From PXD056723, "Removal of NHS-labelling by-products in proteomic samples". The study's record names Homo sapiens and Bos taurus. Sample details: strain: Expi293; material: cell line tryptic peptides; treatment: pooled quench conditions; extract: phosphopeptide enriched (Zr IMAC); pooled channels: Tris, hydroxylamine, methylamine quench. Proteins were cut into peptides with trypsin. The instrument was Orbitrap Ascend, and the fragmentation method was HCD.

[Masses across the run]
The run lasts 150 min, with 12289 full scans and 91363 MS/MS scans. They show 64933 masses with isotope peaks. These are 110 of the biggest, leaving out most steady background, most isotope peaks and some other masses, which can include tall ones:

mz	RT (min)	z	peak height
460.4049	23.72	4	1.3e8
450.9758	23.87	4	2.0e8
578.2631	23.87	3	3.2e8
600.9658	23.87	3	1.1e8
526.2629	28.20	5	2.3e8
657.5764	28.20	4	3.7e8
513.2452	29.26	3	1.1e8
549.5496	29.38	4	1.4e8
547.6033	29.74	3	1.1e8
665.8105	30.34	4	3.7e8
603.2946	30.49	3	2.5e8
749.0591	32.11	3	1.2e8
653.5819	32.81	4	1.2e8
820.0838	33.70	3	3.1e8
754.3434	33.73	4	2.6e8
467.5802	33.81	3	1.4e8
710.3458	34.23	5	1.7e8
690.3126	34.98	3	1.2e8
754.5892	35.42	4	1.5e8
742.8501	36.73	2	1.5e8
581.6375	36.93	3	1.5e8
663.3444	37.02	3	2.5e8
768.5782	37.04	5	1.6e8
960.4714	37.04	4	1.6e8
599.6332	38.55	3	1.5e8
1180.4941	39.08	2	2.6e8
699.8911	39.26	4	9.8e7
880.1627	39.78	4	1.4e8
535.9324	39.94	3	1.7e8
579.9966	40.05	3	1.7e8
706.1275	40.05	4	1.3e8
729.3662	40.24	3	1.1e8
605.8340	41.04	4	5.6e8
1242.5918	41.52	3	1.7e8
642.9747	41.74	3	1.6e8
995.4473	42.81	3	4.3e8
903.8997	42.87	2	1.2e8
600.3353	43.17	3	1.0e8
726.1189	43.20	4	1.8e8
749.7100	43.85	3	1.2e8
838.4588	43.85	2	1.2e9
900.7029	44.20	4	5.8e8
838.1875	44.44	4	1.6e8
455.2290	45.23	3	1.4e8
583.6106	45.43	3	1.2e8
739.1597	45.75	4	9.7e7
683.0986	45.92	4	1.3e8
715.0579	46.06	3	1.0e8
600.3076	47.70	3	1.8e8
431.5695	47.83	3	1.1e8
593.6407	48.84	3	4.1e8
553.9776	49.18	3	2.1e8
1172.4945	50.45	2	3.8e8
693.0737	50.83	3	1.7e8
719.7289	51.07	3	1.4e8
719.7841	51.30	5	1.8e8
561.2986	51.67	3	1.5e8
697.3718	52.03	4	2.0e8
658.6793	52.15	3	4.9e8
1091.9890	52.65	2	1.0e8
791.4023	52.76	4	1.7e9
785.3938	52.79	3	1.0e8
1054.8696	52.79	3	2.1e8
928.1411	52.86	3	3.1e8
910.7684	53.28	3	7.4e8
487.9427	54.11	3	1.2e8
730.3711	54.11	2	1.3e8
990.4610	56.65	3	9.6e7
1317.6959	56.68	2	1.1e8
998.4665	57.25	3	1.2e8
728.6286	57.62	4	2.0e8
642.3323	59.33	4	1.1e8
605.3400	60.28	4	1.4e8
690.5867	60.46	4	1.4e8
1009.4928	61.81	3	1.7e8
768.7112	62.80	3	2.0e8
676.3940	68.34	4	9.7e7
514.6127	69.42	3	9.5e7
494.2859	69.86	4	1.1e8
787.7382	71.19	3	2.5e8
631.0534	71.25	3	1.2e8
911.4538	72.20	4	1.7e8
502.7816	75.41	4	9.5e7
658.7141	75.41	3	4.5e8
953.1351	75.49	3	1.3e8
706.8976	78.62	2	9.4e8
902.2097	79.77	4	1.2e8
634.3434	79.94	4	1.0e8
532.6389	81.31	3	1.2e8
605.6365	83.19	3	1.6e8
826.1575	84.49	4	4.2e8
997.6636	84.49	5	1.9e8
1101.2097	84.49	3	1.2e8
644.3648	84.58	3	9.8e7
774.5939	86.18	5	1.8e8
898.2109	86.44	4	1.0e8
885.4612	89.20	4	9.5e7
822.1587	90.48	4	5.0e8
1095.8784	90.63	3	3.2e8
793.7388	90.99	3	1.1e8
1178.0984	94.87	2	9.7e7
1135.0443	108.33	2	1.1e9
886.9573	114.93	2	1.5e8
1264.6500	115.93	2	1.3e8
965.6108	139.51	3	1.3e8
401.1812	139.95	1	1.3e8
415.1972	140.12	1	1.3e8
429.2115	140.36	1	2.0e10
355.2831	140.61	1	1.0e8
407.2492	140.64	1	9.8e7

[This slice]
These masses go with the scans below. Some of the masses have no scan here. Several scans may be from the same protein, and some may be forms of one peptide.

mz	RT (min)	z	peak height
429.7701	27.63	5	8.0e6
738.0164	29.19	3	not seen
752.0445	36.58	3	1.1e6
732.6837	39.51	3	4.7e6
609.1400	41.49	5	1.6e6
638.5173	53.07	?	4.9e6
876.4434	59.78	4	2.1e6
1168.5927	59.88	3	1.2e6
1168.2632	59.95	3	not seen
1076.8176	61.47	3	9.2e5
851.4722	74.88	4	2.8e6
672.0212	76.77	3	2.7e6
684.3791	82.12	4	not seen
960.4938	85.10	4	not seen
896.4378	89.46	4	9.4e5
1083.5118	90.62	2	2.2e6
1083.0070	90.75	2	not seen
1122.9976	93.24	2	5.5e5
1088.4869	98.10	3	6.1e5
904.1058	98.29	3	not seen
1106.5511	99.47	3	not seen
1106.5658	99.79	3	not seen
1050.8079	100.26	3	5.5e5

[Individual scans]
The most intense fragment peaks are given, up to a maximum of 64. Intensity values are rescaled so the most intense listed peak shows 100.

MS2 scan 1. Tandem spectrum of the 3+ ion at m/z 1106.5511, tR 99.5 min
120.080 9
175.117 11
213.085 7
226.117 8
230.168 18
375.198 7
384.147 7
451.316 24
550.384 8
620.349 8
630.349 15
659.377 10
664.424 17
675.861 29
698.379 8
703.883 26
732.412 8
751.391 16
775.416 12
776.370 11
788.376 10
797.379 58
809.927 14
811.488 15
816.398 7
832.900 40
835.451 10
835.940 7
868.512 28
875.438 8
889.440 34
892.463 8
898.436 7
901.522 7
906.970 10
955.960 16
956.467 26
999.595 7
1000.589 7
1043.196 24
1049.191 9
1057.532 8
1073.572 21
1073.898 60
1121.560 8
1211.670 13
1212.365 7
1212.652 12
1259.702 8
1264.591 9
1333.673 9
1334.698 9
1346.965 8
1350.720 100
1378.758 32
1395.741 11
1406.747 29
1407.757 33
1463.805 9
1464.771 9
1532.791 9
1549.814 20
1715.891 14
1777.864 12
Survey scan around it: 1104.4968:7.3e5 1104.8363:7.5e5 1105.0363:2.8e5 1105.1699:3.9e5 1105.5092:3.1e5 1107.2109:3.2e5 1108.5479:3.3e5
Identified fragments:
| m/z | ion |
|---|---|
| 1073.898 | prec-H3PO4+++ M+1 |
| 1407.757 | b10 M+1 |
| 1378.758 | a10 |
| 1406.747 | b10 |
| 868.512 | b5-H2O |
| 956.467 | y18++ M+1 |
| 703.883 | b10++ |
| 1073.572 | prec-H3PO4+++ |
| 1549.814 | y15 |
| 955.960 | y18++ |
| 630.349 | b9++ |
| 1715.891 | y17-H3PO4 |
| 809.927 | y16-H3PO4++ |
| 1211.670 | y11 |
| 775.416 | y15++ |
| 175.117 | y1 |
| 1395.741 | y13 |
| 835.451 | b13-H3PO4++ |
| 906.970 | y18-H3PO4++ |
| 659.377 | y6 |
| 1532.791 | y15-NH3 |
| 120.080 | F immonium |
| 1264.591 | b21-NH3++ |
| 875.438 | b13-H2O++ |
| 1259.702 | b9 |
| 698.379 | y13++ |
| 898.436 | y17-H2O++ |
| 1000.589 | y9 M+1 |
| 999.595 | y9 |
Proposed sequence: (tmtpro)-LRPQSAQSSFPPS(ph)PGPSPDVQLATLAQR isolated at M+1
Posterior probability: 0.90
Runners-up: none in contention
Source protein: Lipid droplet-regulating VLDL assembly factor AUP1 (AUP1, Q9Y679)

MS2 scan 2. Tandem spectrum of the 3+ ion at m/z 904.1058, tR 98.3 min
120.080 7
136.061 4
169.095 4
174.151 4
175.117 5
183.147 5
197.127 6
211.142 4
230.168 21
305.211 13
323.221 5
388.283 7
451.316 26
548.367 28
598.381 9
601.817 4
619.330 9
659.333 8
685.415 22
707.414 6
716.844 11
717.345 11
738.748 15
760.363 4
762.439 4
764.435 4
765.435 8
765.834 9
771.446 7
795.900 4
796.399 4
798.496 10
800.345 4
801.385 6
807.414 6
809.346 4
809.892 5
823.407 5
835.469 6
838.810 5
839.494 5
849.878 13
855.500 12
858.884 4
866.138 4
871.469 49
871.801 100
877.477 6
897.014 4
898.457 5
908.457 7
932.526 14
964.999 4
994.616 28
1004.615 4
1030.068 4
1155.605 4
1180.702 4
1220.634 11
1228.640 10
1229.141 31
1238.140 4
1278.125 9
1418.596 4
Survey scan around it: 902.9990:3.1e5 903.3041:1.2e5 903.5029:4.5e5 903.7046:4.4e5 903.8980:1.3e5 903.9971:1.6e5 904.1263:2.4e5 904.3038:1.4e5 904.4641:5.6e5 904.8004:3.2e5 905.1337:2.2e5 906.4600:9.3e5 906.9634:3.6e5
Identified fragments: no assignments
Proposed sequence: unidentified

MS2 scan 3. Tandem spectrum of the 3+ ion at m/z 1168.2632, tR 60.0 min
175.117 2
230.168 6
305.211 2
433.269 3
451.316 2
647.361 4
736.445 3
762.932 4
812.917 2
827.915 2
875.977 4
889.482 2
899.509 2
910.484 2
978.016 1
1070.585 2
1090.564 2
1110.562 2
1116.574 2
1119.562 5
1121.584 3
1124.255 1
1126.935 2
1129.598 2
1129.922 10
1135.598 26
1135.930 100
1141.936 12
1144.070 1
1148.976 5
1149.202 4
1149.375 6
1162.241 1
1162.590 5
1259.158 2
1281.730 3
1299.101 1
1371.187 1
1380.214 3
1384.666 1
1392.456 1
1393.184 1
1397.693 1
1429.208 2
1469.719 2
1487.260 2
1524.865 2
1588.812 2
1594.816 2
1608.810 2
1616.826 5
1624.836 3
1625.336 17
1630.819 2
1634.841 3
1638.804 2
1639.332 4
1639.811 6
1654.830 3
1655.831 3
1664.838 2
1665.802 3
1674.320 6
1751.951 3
Identified fragments:
| m/z | ion |
|---|---|
| 1135.930 | prec-H3PO4+++ M+1 |
| 1135.598 | prec-H3PO4+++ |
| 1162.590 | prec-NH3+++ |
| 647.361 | b3 |
| 875.977 | y13++ |
| 762.932 | y11++ |
| 1655.831 | b12-H3PO4 M+1 |
| 433.269 | b1 |
| 736.445 | y4 |
| 1654.830 | b12-H3PO4 |
| 1281.730 | y9 |
| 451.316 | y1 |
| 305.211 | intact tag |
| 1524.865 | y11 |
| 889.482 | b5 |
| 1090.564 | b7 |
| 899.509 | y5 |
| 827.915 | b12-H3PO4++ |
| 910.484 | y14-H3PO4++ |
| 1162.241 | prec-H2O+++ |
Proposed sequence: (tmtpro)-QVDLESNPQNRS(ph)PESRPSVVYPSTK(tmtpro)
Posterior probability: 0.85
Runners-up: none in contention
Source protein: Probable helicase with zinc finger domain (HELZ, P42694)

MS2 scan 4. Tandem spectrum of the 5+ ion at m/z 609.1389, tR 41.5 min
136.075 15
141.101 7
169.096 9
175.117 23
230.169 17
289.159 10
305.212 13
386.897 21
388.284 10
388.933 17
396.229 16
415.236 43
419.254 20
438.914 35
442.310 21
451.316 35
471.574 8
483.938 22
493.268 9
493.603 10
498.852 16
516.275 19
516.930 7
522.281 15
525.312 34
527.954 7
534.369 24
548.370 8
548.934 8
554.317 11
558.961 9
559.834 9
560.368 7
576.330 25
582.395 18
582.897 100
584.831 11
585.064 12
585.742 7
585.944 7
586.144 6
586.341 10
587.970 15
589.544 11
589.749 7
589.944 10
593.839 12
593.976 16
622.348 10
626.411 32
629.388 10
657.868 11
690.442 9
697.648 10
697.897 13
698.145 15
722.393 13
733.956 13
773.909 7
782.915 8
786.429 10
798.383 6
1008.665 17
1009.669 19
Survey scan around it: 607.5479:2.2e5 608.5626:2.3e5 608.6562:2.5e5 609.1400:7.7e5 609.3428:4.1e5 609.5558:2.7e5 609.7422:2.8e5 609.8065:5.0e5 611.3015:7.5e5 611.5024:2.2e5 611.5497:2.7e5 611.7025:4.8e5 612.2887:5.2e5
Identified fragments:
| m/z | ion |
|---|---|
| 582.897 | y5++ |
| 451.316 | y1 |
| 525.312 | b4-H3PO4++ |
| 626.411 | y6++ |
| 534.369 | y4++ |
| 442.310 | y2++ |
| 388.933 | y5+++ |
| 498.852 | y3++ |
| 136.075 | Y immonium |
| 305.212 | intact tag |
| 733.956 | y8++ |
| 593.839 | b5-H3PO4++ |
| 657.868 | b7-H3PO4++ |
| 589.544 | prec-H3PO4^5 |
| 589.944 | prec-H3PO4^5 M+2 |
| 622.348 | b6-H3PO4++ |
| 690.442 | y7++ |
| 471.574 | b7+++ |
| 782.915 | b9-H3PO4++ |
| 589.749 | prec-H3PO4^5 M+1 |
Proposed sequence: (tmtpro)-QK(tmtpro)S(ph)DHGAYSQSPAIK(tmtpro)K(tmtpro)
Posterior probability: 0.99
Runners-up: none in contention
Source protein: DDB1- and CUL4-associated factor 1 (DCAF1, Q9Y4B6)

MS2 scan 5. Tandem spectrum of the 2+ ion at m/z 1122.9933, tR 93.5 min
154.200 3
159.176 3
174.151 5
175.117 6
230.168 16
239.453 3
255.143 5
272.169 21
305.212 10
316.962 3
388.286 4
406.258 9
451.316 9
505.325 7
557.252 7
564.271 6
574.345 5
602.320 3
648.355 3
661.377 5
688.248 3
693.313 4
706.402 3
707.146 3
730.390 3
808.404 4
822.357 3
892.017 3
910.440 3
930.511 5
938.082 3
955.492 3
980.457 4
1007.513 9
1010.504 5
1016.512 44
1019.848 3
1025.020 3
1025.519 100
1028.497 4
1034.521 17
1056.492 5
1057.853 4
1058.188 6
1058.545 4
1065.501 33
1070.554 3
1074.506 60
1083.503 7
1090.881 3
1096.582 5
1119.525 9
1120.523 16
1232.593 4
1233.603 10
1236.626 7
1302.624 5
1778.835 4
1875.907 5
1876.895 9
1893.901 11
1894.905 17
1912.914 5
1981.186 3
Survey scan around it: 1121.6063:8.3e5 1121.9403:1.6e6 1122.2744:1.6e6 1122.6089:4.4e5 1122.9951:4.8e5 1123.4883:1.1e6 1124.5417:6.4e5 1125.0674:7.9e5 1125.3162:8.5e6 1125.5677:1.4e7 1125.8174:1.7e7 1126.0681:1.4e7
Identified fragments:
| m/z | ion |
|---|---|
| 272.169 | y2 |
| 305.212 | intact tag |
| 1119.525 | y9 |
| 406.258 | b1 |
| 505.325 | b2 |
| 175.117 | y1 |
| 564.271 | y4 |
| 255.143 | y2-NH3 |
| 574.345 | b3-H3PO4 |
| 661.377 | b4-H3PO4 |
| 1028.497 | b7-H3PO4 |
| 1232.593 | y10 |
| 693.313 | y5 |
| 822.357 | y6 |
Proposed sequence: (tmtpro)-TVS(ph)SSS(ph)LPSLEEYEPR
Posterior probability: 0.45
Runners-up: (tmtpro)-TVS(ph)SS(ph)SLPSLEEYEPR (0.25); (tmtpro)-TVSS(ph)SS(ph)LPSLEEYEPR (0.10); (tmtpro)-TVSS(ph)S(ph)SLPSLEEYEPR (0.05)
These differ only in where the modification sits.
Source protein: Probable helicase with zinc finger domain (HELZ, P42694)

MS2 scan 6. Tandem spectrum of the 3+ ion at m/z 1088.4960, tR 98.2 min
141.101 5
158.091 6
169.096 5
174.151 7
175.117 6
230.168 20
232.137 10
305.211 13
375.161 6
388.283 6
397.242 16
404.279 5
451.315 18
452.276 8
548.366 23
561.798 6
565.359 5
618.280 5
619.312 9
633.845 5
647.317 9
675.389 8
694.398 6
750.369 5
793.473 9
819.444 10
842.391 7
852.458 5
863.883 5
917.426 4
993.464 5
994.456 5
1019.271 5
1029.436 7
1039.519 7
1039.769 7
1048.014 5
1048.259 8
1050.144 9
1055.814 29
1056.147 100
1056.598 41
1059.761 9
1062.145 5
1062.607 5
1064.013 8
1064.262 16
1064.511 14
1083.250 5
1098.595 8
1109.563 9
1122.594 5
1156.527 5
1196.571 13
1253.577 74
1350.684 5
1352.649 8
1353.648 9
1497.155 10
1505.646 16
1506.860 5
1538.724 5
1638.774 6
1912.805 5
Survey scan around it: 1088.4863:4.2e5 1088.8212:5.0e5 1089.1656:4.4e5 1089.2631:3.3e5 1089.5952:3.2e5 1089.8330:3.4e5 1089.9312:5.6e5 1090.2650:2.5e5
Identified fragments:
| m/z | ion |
|---|---|
| 1253.577 | y10 |
| 1196.571 | b9-H3PO4 |
| 305.211 | intact tag |
| 232.137 | y2 |
| 819.444 | b6-H3PO4 |
| 1353.648 | y11 M+1 |
| 675.389 | b4-H3PO4 |
| 1352.649 | y11 |
| 842.391 | b5-H2O |
| 175.117 | y1 |
| 375.161 | int. PYN |
| 158.091 | y1-NH3 |
| 1638.774 | y14 |
| 618.280 | int. PAYTGQ |
| 993.464 | y8 |
| 1156.527 | y9 |
| 917.426 | b6 |
Proposed sequence: (tmtpro)-TS(ph)SISGPLS(ph)PAYTGQVPYNYNQLEGR
Posterior probability: 0.35
Runners-up: (tmtpro)-TSS(ph)ISGPLS(ph)PAYTGQVPYNYNQLEGR (0.35); (tmtpro)-T(ph)SSISGPLS(ph)PAYTGQVPYNYNQLEGR (0.10); (tmtpro)-TSSIS(ph)GPLS(ph)PAYTGQVPYNYNQLEGR (0.10)
These differ only in where the modification sits.
Source protein: Isoform 2 of Spectrin beta chain, non-erythrocytic 1 (SPTBN1, Q01082-3)

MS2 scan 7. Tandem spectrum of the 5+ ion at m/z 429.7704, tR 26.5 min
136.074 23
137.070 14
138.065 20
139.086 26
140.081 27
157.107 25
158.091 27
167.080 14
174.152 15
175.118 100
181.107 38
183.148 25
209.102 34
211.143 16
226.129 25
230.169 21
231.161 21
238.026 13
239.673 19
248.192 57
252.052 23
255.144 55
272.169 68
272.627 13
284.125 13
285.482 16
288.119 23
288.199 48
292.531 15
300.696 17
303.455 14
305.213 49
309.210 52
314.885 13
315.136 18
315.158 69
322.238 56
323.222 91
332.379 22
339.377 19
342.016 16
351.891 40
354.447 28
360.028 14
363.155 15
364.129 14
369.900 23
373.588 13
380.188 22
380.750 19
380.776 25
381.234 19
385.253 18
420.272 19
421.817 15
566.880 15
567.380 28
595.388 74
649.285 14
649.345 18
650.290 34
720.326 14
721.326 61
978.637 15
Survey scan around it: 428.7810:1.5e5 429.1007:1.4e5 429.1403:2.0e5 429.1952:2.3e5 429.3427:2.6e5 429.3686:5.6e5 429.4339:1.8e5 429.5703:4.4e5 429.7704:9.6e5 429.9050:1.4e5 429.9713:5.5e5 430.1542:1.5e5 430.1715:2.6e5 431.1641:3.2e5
Identified fragments: no assignments
Proposed sequence: no reliable match

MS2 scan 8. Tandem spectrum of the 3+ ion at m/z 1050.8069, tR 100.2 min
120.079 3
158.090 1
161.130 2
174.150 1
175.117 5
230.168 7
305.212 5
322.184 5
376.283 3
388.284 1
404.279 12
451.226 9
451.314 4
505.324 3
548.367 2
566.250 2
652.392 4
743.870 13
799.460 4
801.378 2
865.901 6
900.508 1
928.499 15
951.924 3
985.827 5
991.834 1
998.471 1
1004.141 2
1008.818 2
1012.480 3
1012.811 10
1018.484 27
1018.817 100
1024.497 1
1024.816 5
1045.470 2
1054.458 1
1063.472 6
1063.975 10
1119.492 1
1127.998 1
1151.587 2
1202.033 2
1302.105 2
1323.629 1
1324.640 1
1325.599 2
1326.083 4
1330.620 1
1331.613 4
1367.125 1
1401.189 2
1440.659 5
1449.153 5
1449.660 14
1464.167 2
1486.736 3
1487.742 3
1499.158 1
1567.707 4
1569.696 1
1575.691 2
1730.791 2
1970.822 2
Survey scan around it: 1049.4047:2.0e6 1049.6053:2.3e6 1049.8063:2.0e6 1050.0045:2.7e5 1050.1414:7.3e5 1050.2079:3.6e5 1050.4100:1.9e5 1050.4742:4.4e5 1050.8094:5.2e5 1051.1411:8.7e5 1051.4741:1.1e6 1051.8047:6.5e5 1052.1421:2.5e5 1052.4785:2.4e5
Identified fragments:
| m/z | ion |
|---|---|
| 928.499 | b5 |
| 743.870 | y10++ |
| 404.279 | b1 |
| 451.226 | y3 |
| 322.184 | y2 |
| 175.117 | y1 |
| 305.212 | intact tag |
| 799.460 | b4 |
| 652.392 | b3 |
| 505.324 | b2 |
| 120.079 | F immonium |
| 1487.742 | y10 M+1 |
| 376.283 | a1 |
| 1486.736 | y10 |
| 566.250 | y4 |
| 1151.587 | b8-H3PO4 |
| 158.090 | y1-NH3 |
| 900.508 | a5 |
Proposed sequence: (tmtpro)-VTFFEPGS(ph)GDENGTSNK(tmtpro)EDEFR
Posterior probability: 0.95
Runners-up: none in contention
Source protein: Double-stranded RNA-binding protein Staufen homolog 1 (STAU1, O95793)

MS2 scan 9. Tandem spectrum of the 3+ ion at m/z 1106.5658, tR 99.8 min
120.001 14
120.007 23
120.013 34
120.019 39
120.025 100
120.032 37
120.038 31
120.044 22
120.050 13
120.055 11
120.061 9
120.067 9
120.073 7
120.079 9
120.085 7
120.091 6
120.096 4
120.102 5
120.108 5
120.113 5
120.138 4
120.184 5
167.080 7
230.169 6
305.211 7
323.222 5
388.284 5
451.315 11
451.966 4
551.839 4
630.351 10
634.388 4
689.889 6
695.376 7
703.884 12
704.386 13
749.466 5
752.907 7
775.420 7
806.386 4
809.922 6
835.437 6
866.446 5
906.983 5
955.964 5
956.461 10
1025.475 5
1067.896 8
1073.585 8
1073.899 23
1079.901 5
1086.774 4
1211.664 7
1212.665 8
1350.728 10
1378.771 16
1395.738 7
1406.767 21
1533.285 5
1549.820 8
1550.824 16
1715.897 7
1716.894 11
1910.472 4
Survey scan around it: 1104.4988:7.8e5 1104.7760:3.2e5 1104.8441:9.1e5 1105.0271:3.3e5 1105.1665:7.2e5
Identified fragments:
| m/z | ion |
|---|---|
| 1406.767 | b10 |
| 1378.771 | a10 |
| 1550.824 | y15 M+1 |
| 704.386 | b10++ M+1 |
| 703.884 | b10++ |
| 1716.894 | y17-H3PO4 M+1 |
| 630.351 | b9++ |
| 956.461 | y18++ M+1 |
| 120.079 | F immonium |
| 1549.820 | y15 |
| 1212.665 | y11 M+1 |
| 775.420 | y15++ |
| 1211.664 | y11 |
| 1715.897 | y17-H3PO4 |
| 305.211 | intact tag |
| 1395.738 | y13 |
| 695.376 | b10-NH3++ |
| 809.922 | y16-H3PO4++ |
| 906.983 | y18-H3PO4++ |
| 955.964 | y18++ |
Proposed sequence: (tmtpro)-LRPQSAQSSFPPS(ph)PGPSPDVQLATLAQR isolated at M+1
Posterior probability: 0.85
Runners-up: none in contention
Source protein: Lipid droplet-regulating VLDL assembly factor AUP1 (AUP1, Q9Y679)

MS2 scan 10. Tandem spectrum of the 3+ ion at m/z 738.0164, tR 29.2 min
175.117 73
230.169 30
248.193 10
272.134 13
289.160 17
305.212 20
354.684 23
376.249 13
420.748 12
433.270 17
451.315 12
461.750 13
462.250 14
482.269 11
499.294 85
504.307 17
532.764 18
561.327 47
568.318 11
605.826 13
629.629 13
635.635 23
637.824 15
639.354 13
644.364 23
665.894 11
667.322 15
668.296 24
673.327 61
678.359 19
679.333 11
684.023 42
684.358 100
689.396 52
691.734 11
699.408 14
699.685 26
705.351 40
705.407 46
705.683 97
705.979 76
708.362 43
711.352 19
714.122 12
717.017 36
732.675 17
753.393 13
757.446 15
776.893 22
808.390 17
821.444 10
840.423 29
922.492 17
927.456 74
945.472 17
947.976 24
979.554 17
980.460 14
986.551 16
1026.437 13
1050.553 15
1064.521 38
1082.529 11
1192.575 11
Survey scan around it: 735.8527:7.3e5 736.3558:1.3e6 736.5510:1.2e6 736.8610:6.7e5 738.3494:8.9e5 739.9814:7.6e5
Identified fragments:
| m/z | ion |
|---|---|
| 705.683 | prec-H3PO4+++ M+1 |
| 499.294 | y4 |
| 927.456 | y9-H3PO4 |
| 175.117 | y1 |
| 561.327 | b4 |
| 708.362 | b5 |
| 705.351 | prec-H3PO4+++ |
| 1064.521 | y10-H3PO4 |
| 840.423 | y8-H3PO4 |
| 644.364 | b5-CH4SO |
| 305.212 | intact tag |
| 532.764 | y10-H3PO4++ |
| 922.492 | b7 |
| 808.390 | b14-H3PO4++ |
| 433.270 | b2 |
| 289.160 | y2 |
| 504.307 | b3 |
| 986.551 | b8-CH4SO |
| 1050.553 | b8 |
| 637.824 | b10++ |
| 757.446 | b6-CH4SO |
| 639.354 | y6-H3PO4 |
| 753.393 | y7-H3PO4 |
| 272.134 | y2-NH3 |
| 376.249 | b1 |
| 1192.575 | y11-H3PO4 |
| 482.269 | y4-NH3 |
| 568.318 | y5-H3PO4 |
| 821.444 | b6 |
Proposed sequence: (tmtpro)-AGAGM(ox)ITQHSSNAS(ph)PINR
Posterior probability: 0.99
Runners-up: none in contention
Source protein: SAFB-like transcription modulator (SLTM, Q9NWH9)

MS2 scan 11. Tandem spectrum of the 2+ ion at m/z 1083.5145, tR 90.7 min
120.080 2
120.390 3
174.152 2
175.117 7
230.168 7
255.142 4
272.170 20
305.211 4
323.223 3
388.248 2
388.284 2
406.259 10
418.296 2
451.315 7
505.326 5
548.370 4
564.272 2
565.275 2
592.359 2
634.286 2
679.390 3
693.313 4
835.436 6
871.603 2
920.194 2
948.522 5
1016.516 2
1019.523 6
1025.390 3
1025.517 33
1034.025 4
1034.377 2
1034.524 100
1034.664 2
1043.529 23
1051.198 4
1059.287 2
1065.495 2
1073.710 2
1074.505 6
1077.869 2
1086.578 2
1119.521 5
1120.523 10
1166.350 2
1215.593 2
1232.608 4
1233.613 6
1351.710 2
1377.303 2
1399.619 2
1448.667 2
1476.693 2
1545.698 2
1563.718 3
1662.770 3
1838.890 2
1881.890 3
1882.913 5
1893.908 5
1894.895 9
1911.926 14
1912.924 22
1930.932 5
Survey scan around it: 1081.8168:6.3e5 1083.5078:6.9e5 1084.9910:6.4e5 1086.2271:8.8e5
Identified fragments:
| m/z | ion |
|---|---|
| 1034.524 | prec-H3PO4++ M+1 |
| 272.170 | y2 |
| 1120.523 | y9 M+1 |
| 406.259 | b1 |
| 175.117 | y1 |
| 1074.505 | prec-NH3++ |
| 835.436 | b6-H3PO4 |
| 1233.613 | y10 M+1 |
| 505.326 | b2 |
| 1119.521 | y9 |
| 948.522 | b7-H3PO4 |
| 1232.608 | y10 |
| 305.211 | intact tag |
| 1034.025 | prec-H3PO4++ |
| 693.313 | y5 |
| 255.142 | y2-NH3 |
| 679.390 | b4 |
| 565.275 | y4 M+1 |
| 592.359 | b3 |
| 1215.593 | y10-NH3 |
| 564.272 | y4 |
| 1399.619 | y11 |
Proposed sequence: (tmtpro)-TVSSSS(ph)LPSLEEYEPR isolated at M+1
Posterior probability: 0.75
Runners-up: (tmtpro)-TVSSS(ph)SLPSLEEYEPR isolated at M+1 (0.25)
These differ only in where the modification sits.
Source protein: Probable helicase with zinc finger domain (HELZ, P42694)

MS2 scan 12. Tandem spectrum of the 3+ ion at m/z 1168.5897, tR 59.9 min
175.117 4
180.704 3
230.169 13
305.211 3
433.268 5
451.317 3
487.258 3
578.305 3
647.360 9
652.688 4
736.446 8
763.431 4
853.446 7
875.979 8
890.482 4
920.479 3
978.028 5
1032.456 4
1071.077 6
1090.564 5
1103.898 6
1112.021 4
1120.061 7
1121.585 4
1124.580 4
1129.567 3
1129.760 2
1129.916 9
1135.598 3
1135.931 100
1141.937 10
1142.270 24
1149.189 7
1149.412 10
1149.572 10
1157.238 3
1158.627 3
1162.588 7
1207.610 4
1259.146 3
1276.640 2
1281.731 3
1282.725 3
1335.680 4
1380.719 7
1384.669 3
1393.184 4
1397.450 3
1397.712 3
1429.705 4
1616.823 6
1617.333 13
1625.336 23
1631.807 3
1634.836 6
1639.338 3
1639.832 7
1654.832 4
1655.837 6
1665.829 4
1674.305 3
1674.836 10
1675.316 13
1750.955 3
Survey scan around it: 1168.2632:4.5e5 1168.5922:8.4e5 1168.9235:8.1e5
Identified fragments:
| m/z | ion |
|---|---|
| 1135.931 | prec-H3PO4+++ M+1 |
| 1149.572 | y17-H2O++ |
| 647.360 | b3 |
| 875.979 | y13++ |
| 736.446 | y4 |
| 1162.588 | prec-NH3+++ |
| 1655.837 | b12-H3PO4 M+1 |
| 433.268 | b1 |
| 1090.564 | b7 |
| 1654.832 | b12-H3PO4 |
| 1429.705 | b10 |
| 1282.725 | y9 M+1 |
| 451.317 | y1 |
| 1135.598 | prec-H3PO4+++ |
| 305.211 | intact tag |
| 1281.731 | y9 |
| 1750.955 | y13 |
Proposed sequence: (tmtpro)-QVDLESNPQNRS(ph)PESRPSVVYPSTK(tmtpro) isolated at M+1
Posterior probability: 0.60
Runners-up: (tmtpro)-QVDLESNPQN(deam)RS(ph)PESRPSVVYPSTK(tmtpro) (0.20); (tmtpro)-QVDLESNPQ(deam)NRS(ph)PESRPSVVYPSTK(tmtpro) (0.10)
A deamidated peptide is hard to tell from a heavier isotope of the unmodified one.
Source protein: Probable helicase with zinc finger domain (HELZ, P42694)

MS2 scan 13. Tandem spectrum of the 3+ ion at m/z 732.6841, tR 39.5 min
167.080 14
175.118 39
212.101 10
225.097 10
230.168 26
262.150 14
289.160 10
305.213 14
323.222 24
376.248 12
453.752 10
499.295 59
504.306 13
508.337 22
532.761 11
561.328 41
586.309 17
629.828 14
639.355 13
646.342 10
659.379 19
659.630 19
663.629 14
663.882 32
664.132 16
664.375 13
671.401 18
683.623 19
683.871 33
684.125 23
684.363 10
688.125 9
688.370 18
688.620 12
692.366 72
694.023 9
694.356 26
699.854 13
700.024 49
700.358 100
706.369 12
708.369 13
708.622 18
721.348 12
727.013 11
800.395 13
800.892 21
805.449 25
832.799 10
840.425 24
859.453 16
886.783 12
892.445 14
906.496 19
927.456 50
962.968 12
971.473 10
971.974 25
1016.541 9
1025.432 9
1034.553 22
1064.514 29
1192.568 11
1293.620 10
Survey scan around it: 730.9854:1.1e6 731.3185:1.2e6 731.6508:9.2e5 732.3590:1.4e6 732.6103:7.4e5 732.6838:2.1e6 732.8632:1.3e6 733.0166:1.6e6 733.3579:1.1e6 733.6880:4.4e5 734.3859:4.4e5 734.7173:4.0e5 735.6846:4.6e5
Relative to scan 10, the neutral mass is about 16.00 Da lighter. Shared peaks include scan 10's b1, b3, b4, y1, y2 and y4. Shifted by that mass, divided by the ion's charge: scan 10's b5 to 692.366, b6 to 805.449, b7 to 906.496, b8 to 1034.553, b10++ to 629.828.
Identified fragments:
| m/z | ion |
|---|---|
| 700.358 | prec-H3PO4+++ M+1 |
| 692.366 | b5 |
| 499.295 | y4 |
| 927.456 | y9-H3PO4 |
| 700.024 | prec-H3PO4+++ |
| 561.328 | b4 |
| 175.118 | y1 |
| 1064.514 | y10-H3PO4 |
| 805.449 | b6 |
| 840.425 | y8-H3PO4 |
| 1034.553 | b8 |
| 800.892 | b14-H3PO4++ M+1 |
| 906.496 | b7 |
| 586.309 | b9++ |
| 305.213 | intact tag |
| 629.828 | b10++ |
| 504.306 | b3 |
| 800.395 | b14-H3PO4++ |
| 664.375 | a5 |
| 639.355 | y6-H3PO4 |
| 376.248 | b1 |
| 532.761 | y10-H3PO4++ |
| 1192.568 | y11-H3PO4 |
| 727.013 | prec-NH3+++ |
| 289.160 | y2 |
| 1293.620 | y12-H3PO4 |
| 225.097 | int. HS |
| 1016.541 | b8-H2O |
| 1025.432 | y9 |
Proposed sequence: (tmtpro)-AGAGMITQHSSNAS(ph)PINR
Posterior probability: 0.98
Runners-up: none in contention
Source protein: SAFB-like transcription modulator (SLTM, Q9NWH9)

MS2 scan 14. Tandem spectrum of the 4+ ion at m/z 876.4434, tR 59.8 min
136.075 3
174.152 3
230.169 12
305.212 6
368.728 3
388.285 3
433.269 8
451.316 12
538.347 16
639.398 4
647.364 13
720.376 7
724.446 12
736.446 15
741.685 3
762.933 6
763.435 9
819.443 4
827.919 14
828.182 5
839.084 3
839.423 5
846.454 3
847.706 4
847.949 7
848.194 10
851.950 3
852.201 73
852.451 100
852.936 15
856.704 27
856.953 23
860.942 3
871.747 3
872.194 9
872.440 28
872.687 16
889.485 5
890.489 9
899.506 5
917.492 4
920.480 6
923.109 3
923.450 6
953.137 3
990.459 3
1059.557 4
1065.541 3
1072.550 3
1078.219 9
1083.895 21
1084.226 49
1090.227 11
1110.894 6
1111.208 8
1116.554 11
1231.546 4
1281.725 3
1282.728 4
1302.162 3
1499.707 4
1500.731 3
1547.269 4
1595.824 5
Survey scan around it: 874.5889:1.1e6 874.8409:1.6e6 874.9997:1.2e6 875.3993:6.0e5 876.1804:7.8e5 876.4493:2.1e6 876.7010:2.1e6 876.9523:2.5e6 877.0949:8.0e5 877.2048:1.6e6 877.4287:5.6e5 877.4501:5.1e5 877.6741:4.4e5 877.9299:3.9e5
The same neutral mass as scan 3, at another charge and at about the same time. Shared peaks include that scan's b1, b3, b5, y1, y4, y5, y9 and y11++.
Identified fragments:
| m/z | ion |
|---|---|
| 872.440 | prec-NH3++++ M+1 |
| 872.687 | prec-NH3++++ M+2 |
| 736.446 | y4 |
| 827.919 | b12-H3PO4++ |
| 647.364 | b3 |
| 451.316 | y1 |
| 872.194 | prec-NH3++++ |
| 763.435 | y11++ M+1 |
| 433.269 | b1 |
| 305.212 | intact tag |
| 762.933 | y11++ |
| 923.450 | b21+++ M+1 |
| 899.506 | y5 |
| 889.485 | b5 |
| 639.398 | y3 |
| 1282.728 | y9 M+1 |
| 851.950 | prec-H3PO4++++ |
| 368.728 | y4++ |
| 923.109 | b21+++ |
| 136.075 | Y immonium |
| 1072.550 | b7-H2O |
| 1281.725 | y9 |
Proposed sequence: (tmtpro)-QVDLESNPQNRS(ph)PESRPSVVYPSTK(tmtpro)
Posterior probability: 0.70
Runners-up: (tmtpro)-QVDLES(ph)NPQNRSPESRPSVVYPSTK(tmtpro) (0.20)
These differ only in where the modification sits.
Source protein: Probable helicase with zinc finger domain (HELZ, P42694)

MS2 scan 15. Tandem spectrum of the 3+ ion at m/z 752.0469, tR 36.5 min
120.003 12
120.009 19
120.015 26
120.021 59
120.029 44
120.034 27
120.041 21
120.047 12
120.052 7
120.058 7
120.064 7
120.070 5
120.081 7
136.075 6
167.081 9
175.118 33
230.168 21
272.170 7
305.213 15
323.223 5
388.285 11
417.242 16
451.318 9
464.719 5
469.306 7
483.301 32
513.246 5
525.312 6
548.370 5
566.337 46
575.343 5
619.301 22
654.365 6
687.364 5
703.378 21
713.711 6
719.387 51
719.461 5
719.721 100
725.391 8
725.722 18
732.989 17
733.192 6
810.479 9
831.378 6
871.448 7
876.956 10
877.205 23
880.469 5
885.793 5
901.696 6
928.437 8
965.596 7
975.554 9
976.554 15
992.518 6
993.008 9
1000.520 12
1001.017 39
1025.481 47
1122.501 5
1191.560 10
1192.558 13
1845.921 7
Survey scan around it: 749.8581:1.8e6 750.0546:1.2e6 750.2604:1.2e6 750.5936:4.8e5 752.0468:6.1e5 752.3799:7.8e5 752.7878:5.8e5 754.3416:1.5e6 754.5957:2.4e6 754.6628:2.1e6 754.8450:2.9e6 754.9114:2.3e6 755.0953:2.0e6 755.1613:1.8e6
Identified fragments:
| m/z | ion |
|---|---|
| 719.721 | prec-H3PO4+++ M+1 |
| 719.387 | prec-H3PO4+++ |
| 1025.481 | y9 |
| 566.337 | b5-H3PO4++ |
| 175.118 | y1 |
| 483.301 | b3++ |
| 619.301 | y5 |
| 703.378 | b7-H2O++ |
| 417.242 | y3 |
| 305.213 | intact tag |
| 1192.558 | y11-H3PO4 M+1 |
| 1191.560 | y11-H3PO4 |
| 928.437 | y8 |
| 965.596 | b3 |
| 831.378 | y7 |
| 513.246 | y9++ |
| 464.719 | y8++ |
Proposed sequence: (tmtpro)-K(tmtpro)NNPS(ph)PPPDSDLER
Posterior probability: 0.99
Runners-up: none in contention
Source protein: Protein phosphatase EYA4 (EYA4, O95677)

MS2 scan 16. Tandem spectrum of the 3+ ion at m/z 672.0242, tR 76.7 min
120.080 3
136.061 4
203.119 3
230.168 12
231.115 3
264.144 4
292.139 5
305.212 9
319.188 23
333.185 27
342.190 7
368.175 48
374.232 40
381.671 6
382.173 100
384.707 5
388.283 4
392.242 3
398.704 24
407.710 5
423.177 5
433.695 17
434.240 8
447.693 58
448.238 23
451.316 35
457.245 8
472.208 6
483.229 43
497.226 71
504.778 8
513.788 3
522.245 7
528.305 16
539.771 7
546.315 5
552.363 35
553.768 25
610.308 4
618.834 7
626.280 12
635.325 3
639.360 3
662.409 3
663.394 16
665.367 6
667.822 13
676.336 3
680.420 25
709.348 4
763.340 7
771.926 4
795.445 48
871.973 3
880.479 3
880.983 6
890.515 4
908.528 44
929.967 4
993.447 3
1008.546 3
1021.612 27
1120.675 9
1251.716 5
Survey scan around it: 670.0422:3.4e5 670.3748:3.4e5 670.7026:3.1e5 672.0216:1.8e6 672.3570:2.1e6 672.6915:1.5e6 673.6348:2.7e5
Identified fragments:
| m/z | ion |
|---|---|
| 382.173 | b4++ |
| 497.226 | b6++ |
| 447.693 | b5++ |
| 795.445 | y4 |
| 908.528 | y5 |
| 552.363 | y2 |
| 451.316 | y1 |
| 1021.612 | y6 |
| 333.185 | b4-H3PO4++ |
| 553.768 | b7++ |
| 680.420 | y3 |
| 398.704 | b5-H3PO4++ |
| 448.238 | b6-H3PO4++ |
| 528.305 | b3-H3PO4 |
| 663.394 | y3-NH3 |
| 667.822 | b9++ |
| 626.280 | b3 |
| 1120.675 | y7 |
| 305.212 | intact tag |
| 504.778 | b7-H3PO4++ |
| 618.834 | b9-H3PO4++ |
| 763.340 | b4 |
| 522.245 | int. PGHMV |
| 472.208 | b1 |
| 665.367 | b4-H3PO4 |
| 292.139 | int. PGH |
| 423.177 | int. PGHM |
| 1251.716 | y8 |
| 610.308 | b8++ |
| 771.926 | y11++ |
| 890.515 | y5-H2O |
| 203.119 | int. MV-CO |
| 639.360 | prec-H3PO4+++ |
| 635.325 | int. PGHMVI |
| 993.447 | b6 |
| 231.115 | int. MV |
| 662.409 | y3-H2O |
| 1008.546 | b7-H3PO4 |
Proposed sequence: (tmtpro)-S(ph)PGHMVILDQTK(tmtpro)
Posterior probability: 0.99
Runners-up: none in contention
Source protein: SAFB-like transcription modulator (SLTM, Q9NWH9)

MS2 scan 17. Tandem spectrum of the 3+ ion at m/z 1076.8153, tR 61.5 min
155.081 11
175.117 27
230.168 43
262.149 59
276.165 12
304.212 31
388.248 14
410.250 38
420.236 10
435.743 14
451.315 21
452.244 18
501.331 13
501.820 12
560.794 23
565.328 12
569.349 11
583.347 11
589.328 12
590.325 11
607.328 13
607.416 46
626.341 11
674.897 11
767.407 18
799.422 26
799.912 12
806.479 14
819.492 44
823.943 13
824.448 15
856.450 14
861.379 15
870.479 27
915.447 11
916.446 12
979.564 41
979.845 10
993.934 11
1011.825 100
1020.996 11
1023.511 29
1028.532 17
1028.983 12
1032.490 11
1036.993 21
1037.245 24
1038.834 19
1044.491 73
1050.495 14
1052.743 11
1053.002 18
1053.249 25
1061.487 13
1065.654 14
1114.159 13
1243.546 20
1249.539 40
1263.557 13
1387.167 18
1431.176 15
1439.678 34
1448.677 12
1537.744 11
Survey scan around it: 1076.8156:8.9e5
Identified fragments: no assignments
Proposed sequence: none found

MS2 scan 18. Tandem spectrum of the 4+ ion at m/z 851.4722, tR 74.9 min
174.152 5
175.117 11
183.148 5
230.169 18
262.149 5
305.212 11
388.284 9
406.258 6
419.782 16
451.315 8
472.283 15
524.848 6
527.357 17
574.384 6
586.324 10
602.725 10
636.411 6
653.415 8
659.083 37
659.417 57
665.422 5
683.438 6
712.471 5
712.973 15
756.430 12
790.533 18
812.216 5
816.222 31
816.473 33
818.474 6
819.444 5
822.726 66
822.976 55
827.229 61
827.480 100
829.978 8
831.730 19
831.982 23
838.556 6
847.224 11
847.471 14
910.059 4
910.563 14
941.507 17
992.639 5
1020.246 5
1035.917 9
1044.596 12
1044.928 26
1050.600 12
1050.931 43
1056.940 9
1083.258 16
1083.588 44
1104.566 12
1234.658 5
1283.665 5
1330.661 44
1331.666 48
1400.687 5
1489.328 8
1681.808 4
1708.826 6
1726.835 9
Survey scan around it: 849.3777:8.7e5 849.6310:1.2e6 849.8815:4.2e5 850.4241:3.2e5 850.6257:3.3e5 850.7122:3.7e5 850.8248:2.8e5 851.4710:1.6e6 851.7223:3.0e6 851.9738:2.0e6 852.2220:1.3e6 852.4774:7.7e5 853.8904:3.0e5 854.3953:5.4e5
Identified fragments:
| m/z | ion |
|---|---|
| 1331.666 | y12 M+1 |
| 1330.661 | y12 |
| 790.533 | b6++ |
| 527.357 | b6+++ |
| 941.507 | y9 |
| 419.782 | b2++ |
| 472.283 | y4 |
| 1104.566 | y10 |
| 756.430 | y7 |
| 305.212 | intact tag |
| 175.117 | y1 |
| 586.324 | y5 |
| 838.556 | b2 |
| 524.848 | b4++ |
| 574.384 | b5++ |
| 406.258 | b1 |
| 262.149 | y2 |
Proposed sequence: (tmtpro)-TK(tmtpro)PIVK(tmtpro)PQTS(ph)PEYGQGINPISR
Posterior probability: 0.90
Runners-up: (tmtpro)-TK(tmtpro)PIVK(tmtpro)PQT(ph)SPEYGQGINPISR (0.05)
These differ only in where the modification sits.
Source protein: Double-stranded RNA-binding protein Staufen homolog 1 (STAU1, O95793)

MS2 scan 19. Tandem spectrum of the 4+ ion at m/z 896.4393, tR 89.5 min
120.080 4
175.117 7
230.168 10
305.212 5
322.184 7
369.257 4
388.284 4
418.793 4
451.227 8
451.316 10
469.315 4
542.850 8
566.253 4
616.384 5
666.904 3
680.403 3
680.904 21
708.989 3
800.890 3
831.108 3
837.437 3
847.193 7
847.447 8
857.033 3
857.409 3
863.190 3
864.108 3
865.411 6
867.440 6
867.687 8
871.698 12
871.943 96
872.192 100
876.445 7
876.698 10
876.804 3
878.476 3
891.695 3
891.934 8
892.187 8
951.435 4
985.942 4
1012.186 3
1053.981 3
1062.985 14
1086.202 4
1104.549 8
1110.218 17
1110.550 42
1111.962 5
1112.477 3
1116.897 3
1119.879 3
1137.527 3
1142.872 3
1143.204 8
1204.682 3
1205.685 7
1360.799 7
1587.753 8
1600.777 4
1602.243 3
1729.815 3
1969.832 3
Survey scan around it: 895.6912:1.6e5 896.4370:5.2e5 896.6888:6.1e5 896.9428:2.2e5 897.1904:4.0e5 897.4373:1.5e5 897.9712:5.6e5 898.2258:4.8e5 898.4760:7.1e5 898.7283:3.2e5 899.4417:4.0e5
Compared with scan 8, this peptide measures about 432.33 Da heavier. The peaks in common include scan 8's y1, y2, y3 and y4. Moved by the same mass: scan 8's b5 to 1360.799 (b6 here).
Identified fragments:
| m/z | ion |
|---|---|
| 872.192 | prec-H3PO4++++ M+1 |
| 871.943 | prec-H3PO4++++ |
| 680.904 | b6++ |
| 1062.985 | y17-H3PO4++ |
| 451.227 | y3 |
| 892.187 | prec-NH3++++ |
| 891.934 | prec-H2O++++ |
| 542.850 | b4++ |
| 322.184 | y2 |
| 1360.799 | b6 |
| 175.117 | y1 |
| 865.411 | y12++ |
| 1111.962 | y17++ |
| 616.384 | b5++ |
| 305.212 | intact tag |
| 469.315 | b3++ |
| 120.080 | F immonium |
| 369.257 | b1++ |
| 418.793 | b2++ |
| 985.942 | y15-H3PO4++ |
| 1600.777 | y11 |
| 566.253 | y4 |
| 951.435 | y14++ |
| 800.890 | y11++ |
| 1729.815 | y12 |
| 878.476 | b11-H3PO4++ |
Proposed sequence: (tmtpro)-K(tmtpro)VTFFEPGS(ph)GDENGTSNK(tmtpro)EDEFR
Posterior probability: 0.99
Runners-up: none in contention
Source protein: Double-stranded RNA-binding protein Staufen homolog 1 (STAU1, O95793)

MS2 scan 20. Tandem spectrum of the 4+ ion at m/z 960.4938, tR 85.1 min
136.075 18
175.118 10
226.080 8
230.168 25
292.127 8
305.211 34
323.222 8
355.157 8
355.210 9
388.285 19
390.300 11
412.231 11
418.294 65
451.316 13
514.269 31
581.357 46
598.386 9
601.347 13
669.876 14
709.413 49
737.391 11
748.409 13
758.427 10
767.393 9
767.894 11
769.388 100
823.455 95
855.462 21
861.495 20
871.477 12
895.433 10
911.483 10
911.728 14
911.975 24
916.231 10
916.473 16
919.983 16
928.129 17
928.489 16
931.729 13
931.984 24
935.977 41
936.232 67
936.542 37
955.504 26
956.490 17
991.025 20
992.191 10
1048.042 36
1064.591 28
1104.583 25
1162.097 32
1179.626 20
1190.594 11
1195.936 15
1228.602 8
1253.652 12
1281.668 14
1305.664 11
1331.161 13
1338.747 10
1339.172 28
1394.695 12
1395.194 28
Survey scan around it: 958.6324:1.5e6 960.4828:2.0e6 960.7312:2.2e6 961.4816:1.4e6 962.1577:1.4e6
Identified fragments:
| m/z | ion |
|---|---|
| 769.388 | y8 |
| 823.455 | b4 |
| 418.294 | b1 |
| 709.413 | b3 |
| 581.357 | b2 |
| 936.542 | b5 |
| 1048.042 | y18++ |
| 305.211 | intact tag |
| 1162.097 | y20++ |
| 514.269 | y5 |
| 1339.172 | y24-H3PO4++ |
| 1064.591 | b6 |
| 955.504 | y16++ |
| 1104.583 | y19++ |
| 855.462 | y14++ |
| 991.025 | y17++ |
| 1179.626 | b7 |
| 136.075 | Y immonium |
| 919.983 | y15++ |
| 1281.668 | y23-H3PO4++ |
| 669.876 | y10++ |
| 601.347 | y9++ |
| 1305.664 | b9-H3PO4 |
| 390.300 | a1 |
| 175.118 | y1 |
| 1338.747 | y10 |
| 292.127 | int. YQ |
Proposed sequence: (tmtpro)-IYQNIQDGS(ph)LDLNAAESGVQHK(tmtpro)PSAPQGGR
Posterior probability: 0.90
Runners-up: none in contention
Source protein: Ras-related protein Rab-14 (RAB14, P61106)

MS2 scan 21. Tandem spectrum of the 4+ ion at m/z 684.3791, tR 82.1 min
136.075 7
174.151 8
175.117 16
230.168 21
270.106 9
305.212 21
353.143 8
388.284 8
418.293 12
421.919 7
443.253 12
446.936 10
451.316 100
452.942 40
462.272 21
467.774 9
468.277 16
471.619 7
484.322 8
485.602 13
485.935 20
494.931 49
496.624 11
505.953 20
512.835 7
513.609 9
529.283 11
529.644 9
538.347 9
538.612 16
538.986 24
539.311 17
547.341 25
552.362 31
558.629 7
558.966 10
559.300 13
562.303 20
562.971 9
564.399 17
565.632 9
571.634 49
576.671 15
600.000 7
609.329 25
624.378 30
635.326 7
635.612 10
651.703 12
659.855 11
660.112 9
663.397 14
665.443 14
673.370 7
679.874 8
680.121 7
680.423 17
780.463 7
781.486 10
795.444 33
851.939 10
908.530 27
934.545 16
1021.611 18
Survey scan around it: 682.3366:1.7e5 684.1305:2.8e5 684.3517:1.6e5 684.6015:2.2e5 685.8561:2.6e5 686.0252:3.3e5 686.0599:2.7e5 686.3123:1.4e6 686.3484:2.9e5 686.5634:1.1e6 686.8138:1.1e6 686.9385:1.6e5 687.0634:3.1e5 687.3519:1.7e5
Identified fragments:
| m/z | ion |
|---|---|
| 451.316 | y1 |
| 571.634 | b10+++ |
| 494.931 | b8+++ |
| 795.444 | y4 |
| 552.362 | y2 |
| 624.378 | b7-H3PO4++ |
| 908.530 | y5 |
| 609.329 | b11+++ |
| 547.341 | b5-H3PO4++ |
| 305.212 | intact tag |
| 1021.611 | y6 |
| 680.423 | y3 |
| 538.612 | b9+++ |
| 663.397 | y3-NH3 |
| 418.293 | b1 |
| 679.874 | prec-NH3++++ |
| 512.835 | b4++ |
| 673.370 | b7++ |
| 635.326 | int. PGHMVI |
| 680.121 | prec-NH3++++ M+1 |
Proposed sequence: (tmtpro)-ISSK(tmtpro)S(ph)PGHMVILDQTK(tmtpro) isolated at M+1
Posterior probability: 0.85
Runners-up: (tmtpro)-IS(ph)SK(tmtpro)SPGHMVILDQTK(tmtpro) isolated at M+1 (0.05); (tmtpro)-ISS(ph)K(tmtpro)SPGHMVILDQTK(tmtpro) isolated at M+1 (0.05)
These differ only in where the modification sits.
Source protein: SAFB-like transcription modulator (SLTM, Q9NWH9)

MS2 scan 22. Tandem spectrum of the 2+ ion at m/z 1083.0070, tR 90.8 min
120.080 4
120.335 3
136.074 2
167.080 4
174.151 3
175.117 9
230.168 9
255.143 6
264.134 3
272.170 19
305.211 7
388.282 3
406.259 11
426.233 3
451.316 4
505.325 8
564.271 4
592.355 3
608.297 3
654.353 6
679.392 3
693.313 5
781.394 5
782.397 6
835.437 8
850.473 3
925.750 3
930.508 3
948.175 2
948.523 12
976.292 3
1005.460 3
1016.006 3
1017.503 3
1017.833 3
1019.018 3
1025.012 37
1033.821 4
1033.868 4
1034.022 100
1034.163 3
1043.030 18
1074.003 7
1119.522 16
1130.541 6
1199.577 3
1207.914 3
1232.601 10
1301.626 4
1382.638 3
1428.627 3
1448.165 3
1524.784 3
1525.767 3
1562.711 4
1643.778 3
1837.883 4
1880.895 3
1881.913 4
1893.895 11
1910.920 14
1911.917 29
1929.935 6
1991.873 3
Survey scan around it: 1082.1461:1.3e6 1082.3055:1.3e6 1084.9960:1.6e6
Identified fragments:
| m/z | ion |
|---|---|
| 1034.022 | prec-H3PO4++ |
| 272.170 | y2 |
| 1119.522 | y9 |
| 948.523 | b7-H3PO4 |
| 406.259 | b1 |
| 1232.601 | y10 |
| 175.117 | y1 |
| 505.325 | b2 |
| 835.437 | b6-H3PO4 |
| 1074.003 | prec-H2O++ |
| 305.211 | intact tag |
| 255.143 | y2-NH3 |
| 693.313 | y5 |
| 1562.711 | y14-H3PO4 |
| 1301.626 | y11-H3PO4 |
| 564.271 | y4 |
| 592.355 | b3 |
| 679.392 | b4 |
| 608.297 | y10-NH3++ |
| 136.074 | Y immonium |
Proposed sequence: (tmtpro)-TVSSSS(ph)LPSLEEYEPR
Posterior probability: 0.90
Runners-up: (tmtpro)-TVSSS(ph)SLPSLEEYEPR (0.10)
These differ only in where the modification sits.
Source protein: Probable helicase with zinc finger domain (HELZ, P42694)

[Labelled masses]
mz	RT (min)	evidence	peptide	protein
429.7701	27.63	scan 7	no label	-
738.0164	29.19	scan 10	(tmtpro)-AGAGM(ox)ITQHSSNAS(ph)PINR	SLTM
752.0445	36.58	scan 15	(tmtpro)-K(tmtpro)NNPS(ph)PPPDSDLER	EYA4
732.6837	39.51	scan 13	(tmtpro)-AGAGMITQHSSNAS(ph)PINR	SLTM
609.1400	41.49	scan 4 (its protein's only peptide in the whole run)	(tmtpro)-QK(tmtpro)S(ph)DHGAYSQSPAIK(tmtpro)K(tmtpro)	DCAF1 (rests on one peptide)
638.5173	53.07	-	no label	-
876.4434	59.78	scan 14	(tmtpro)-QVDLESNPQNRS(ph)PESRPSVVYPSTK(tmtpro) (site uncertain)	HELZ
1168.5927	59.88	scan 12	(tmtpro)-QVDLESNPQNRS(ph)PESRPSVVYPSTK(tmtpro) isolated at M+1 (uncertain)	HELZ
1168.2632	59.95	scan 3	(tmtpro)-QVDLESNPQNRS(ph)PESRPSVVYPSTK(tmtpro)	HELZ
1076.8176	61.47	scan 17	no label	-
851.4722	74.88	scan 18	(tmtpro)-TK(tmtpro)PIVK(tmtpro)PQTS(ph)PEYGQGINPISR (site uncertain)	STAU1
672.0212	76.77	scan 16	(tmtpro)-S(ph)PGHMVILDQTK(tmtpro)	SLTM
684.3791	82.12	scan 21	(tmtpro)-ISSK(tmtpro)S(ph)PGHMVILDQTK(tmtpro) isolated at M+1 (site uncertain)	SLTM
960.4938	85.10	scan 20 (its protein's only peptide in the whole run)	(tmtpro)-IYQNIQDGS(ph)LDLNAAESGVQHK(tmtpro)PSAPQGGR	RAB14 (rests on one peptide)
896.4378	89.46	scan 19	(tmtpro)-K(tmtpro)VTFFEPGS(ph)GDENGTSNK(tmtpro)EDEFR	STAU1
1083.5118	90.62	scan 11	(tmtpro)-TVSSSS(ph)LPSLEEYEPR isolated at M+1 (site uncertain)	HELZ
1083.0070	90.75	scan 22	(tmtpro)-TVSSSS(ph)LPSLEEYEPR (site uncertain)	HELZ
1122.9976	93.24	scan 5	(tmtpro)-TVS(ph)SSS(ph)LPSLEEYEPR (site uncertain)	HELZ
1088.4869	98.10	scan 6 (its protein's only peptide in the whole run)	(tmtpro)-TS(ph)SISGPLS(ph)PAYTGQVPYNYNQLEGR (site uncertain)	SPTBN1 (rests on one peptide)
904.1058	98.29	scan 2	no label	-
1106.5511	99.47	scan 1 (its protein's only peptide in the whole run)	(tmtpro)-LRPQSAQSSFPPS(ph)PGPSPDVQLATLAQR isolated at M+1	AUP1 (rests on one peptide)
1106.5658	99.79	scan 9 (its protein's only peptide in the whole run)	(tmtpro)-LRPQSAQSSFPPS(ph)PGPSPDVQLATLAQR isolated at M+1	AUP1 (rests on one peptide)
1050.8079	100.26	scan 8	(tmtpro)-VTFFEPGS(ph)GDENGTSNK(tmtpro)EDEFR	STAU1

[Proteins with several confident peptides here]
- Scans 3, 5, 11, 12, 14 and 22: 2 peptides of Probable helicase with zinc finger domain (HELZ, P42694). These scans cover residues 1306-1330 and 1736-1751 of its 1942 residues.
- Scans 8, 18 and 19: 3 peptides of Double-stranded RNA-binding protein Staufen homolog 1 (STAU1, O95793). These scans cover residues 269-290 and 382-404 of its 577 residues.
- Scans 10, 13, 16 and 21: 3 peptides of SAFB-like transcription modulator (SLTM, Q9NWH9). These scans cover residues 549-564 and 989-1006 of its 1034 residues.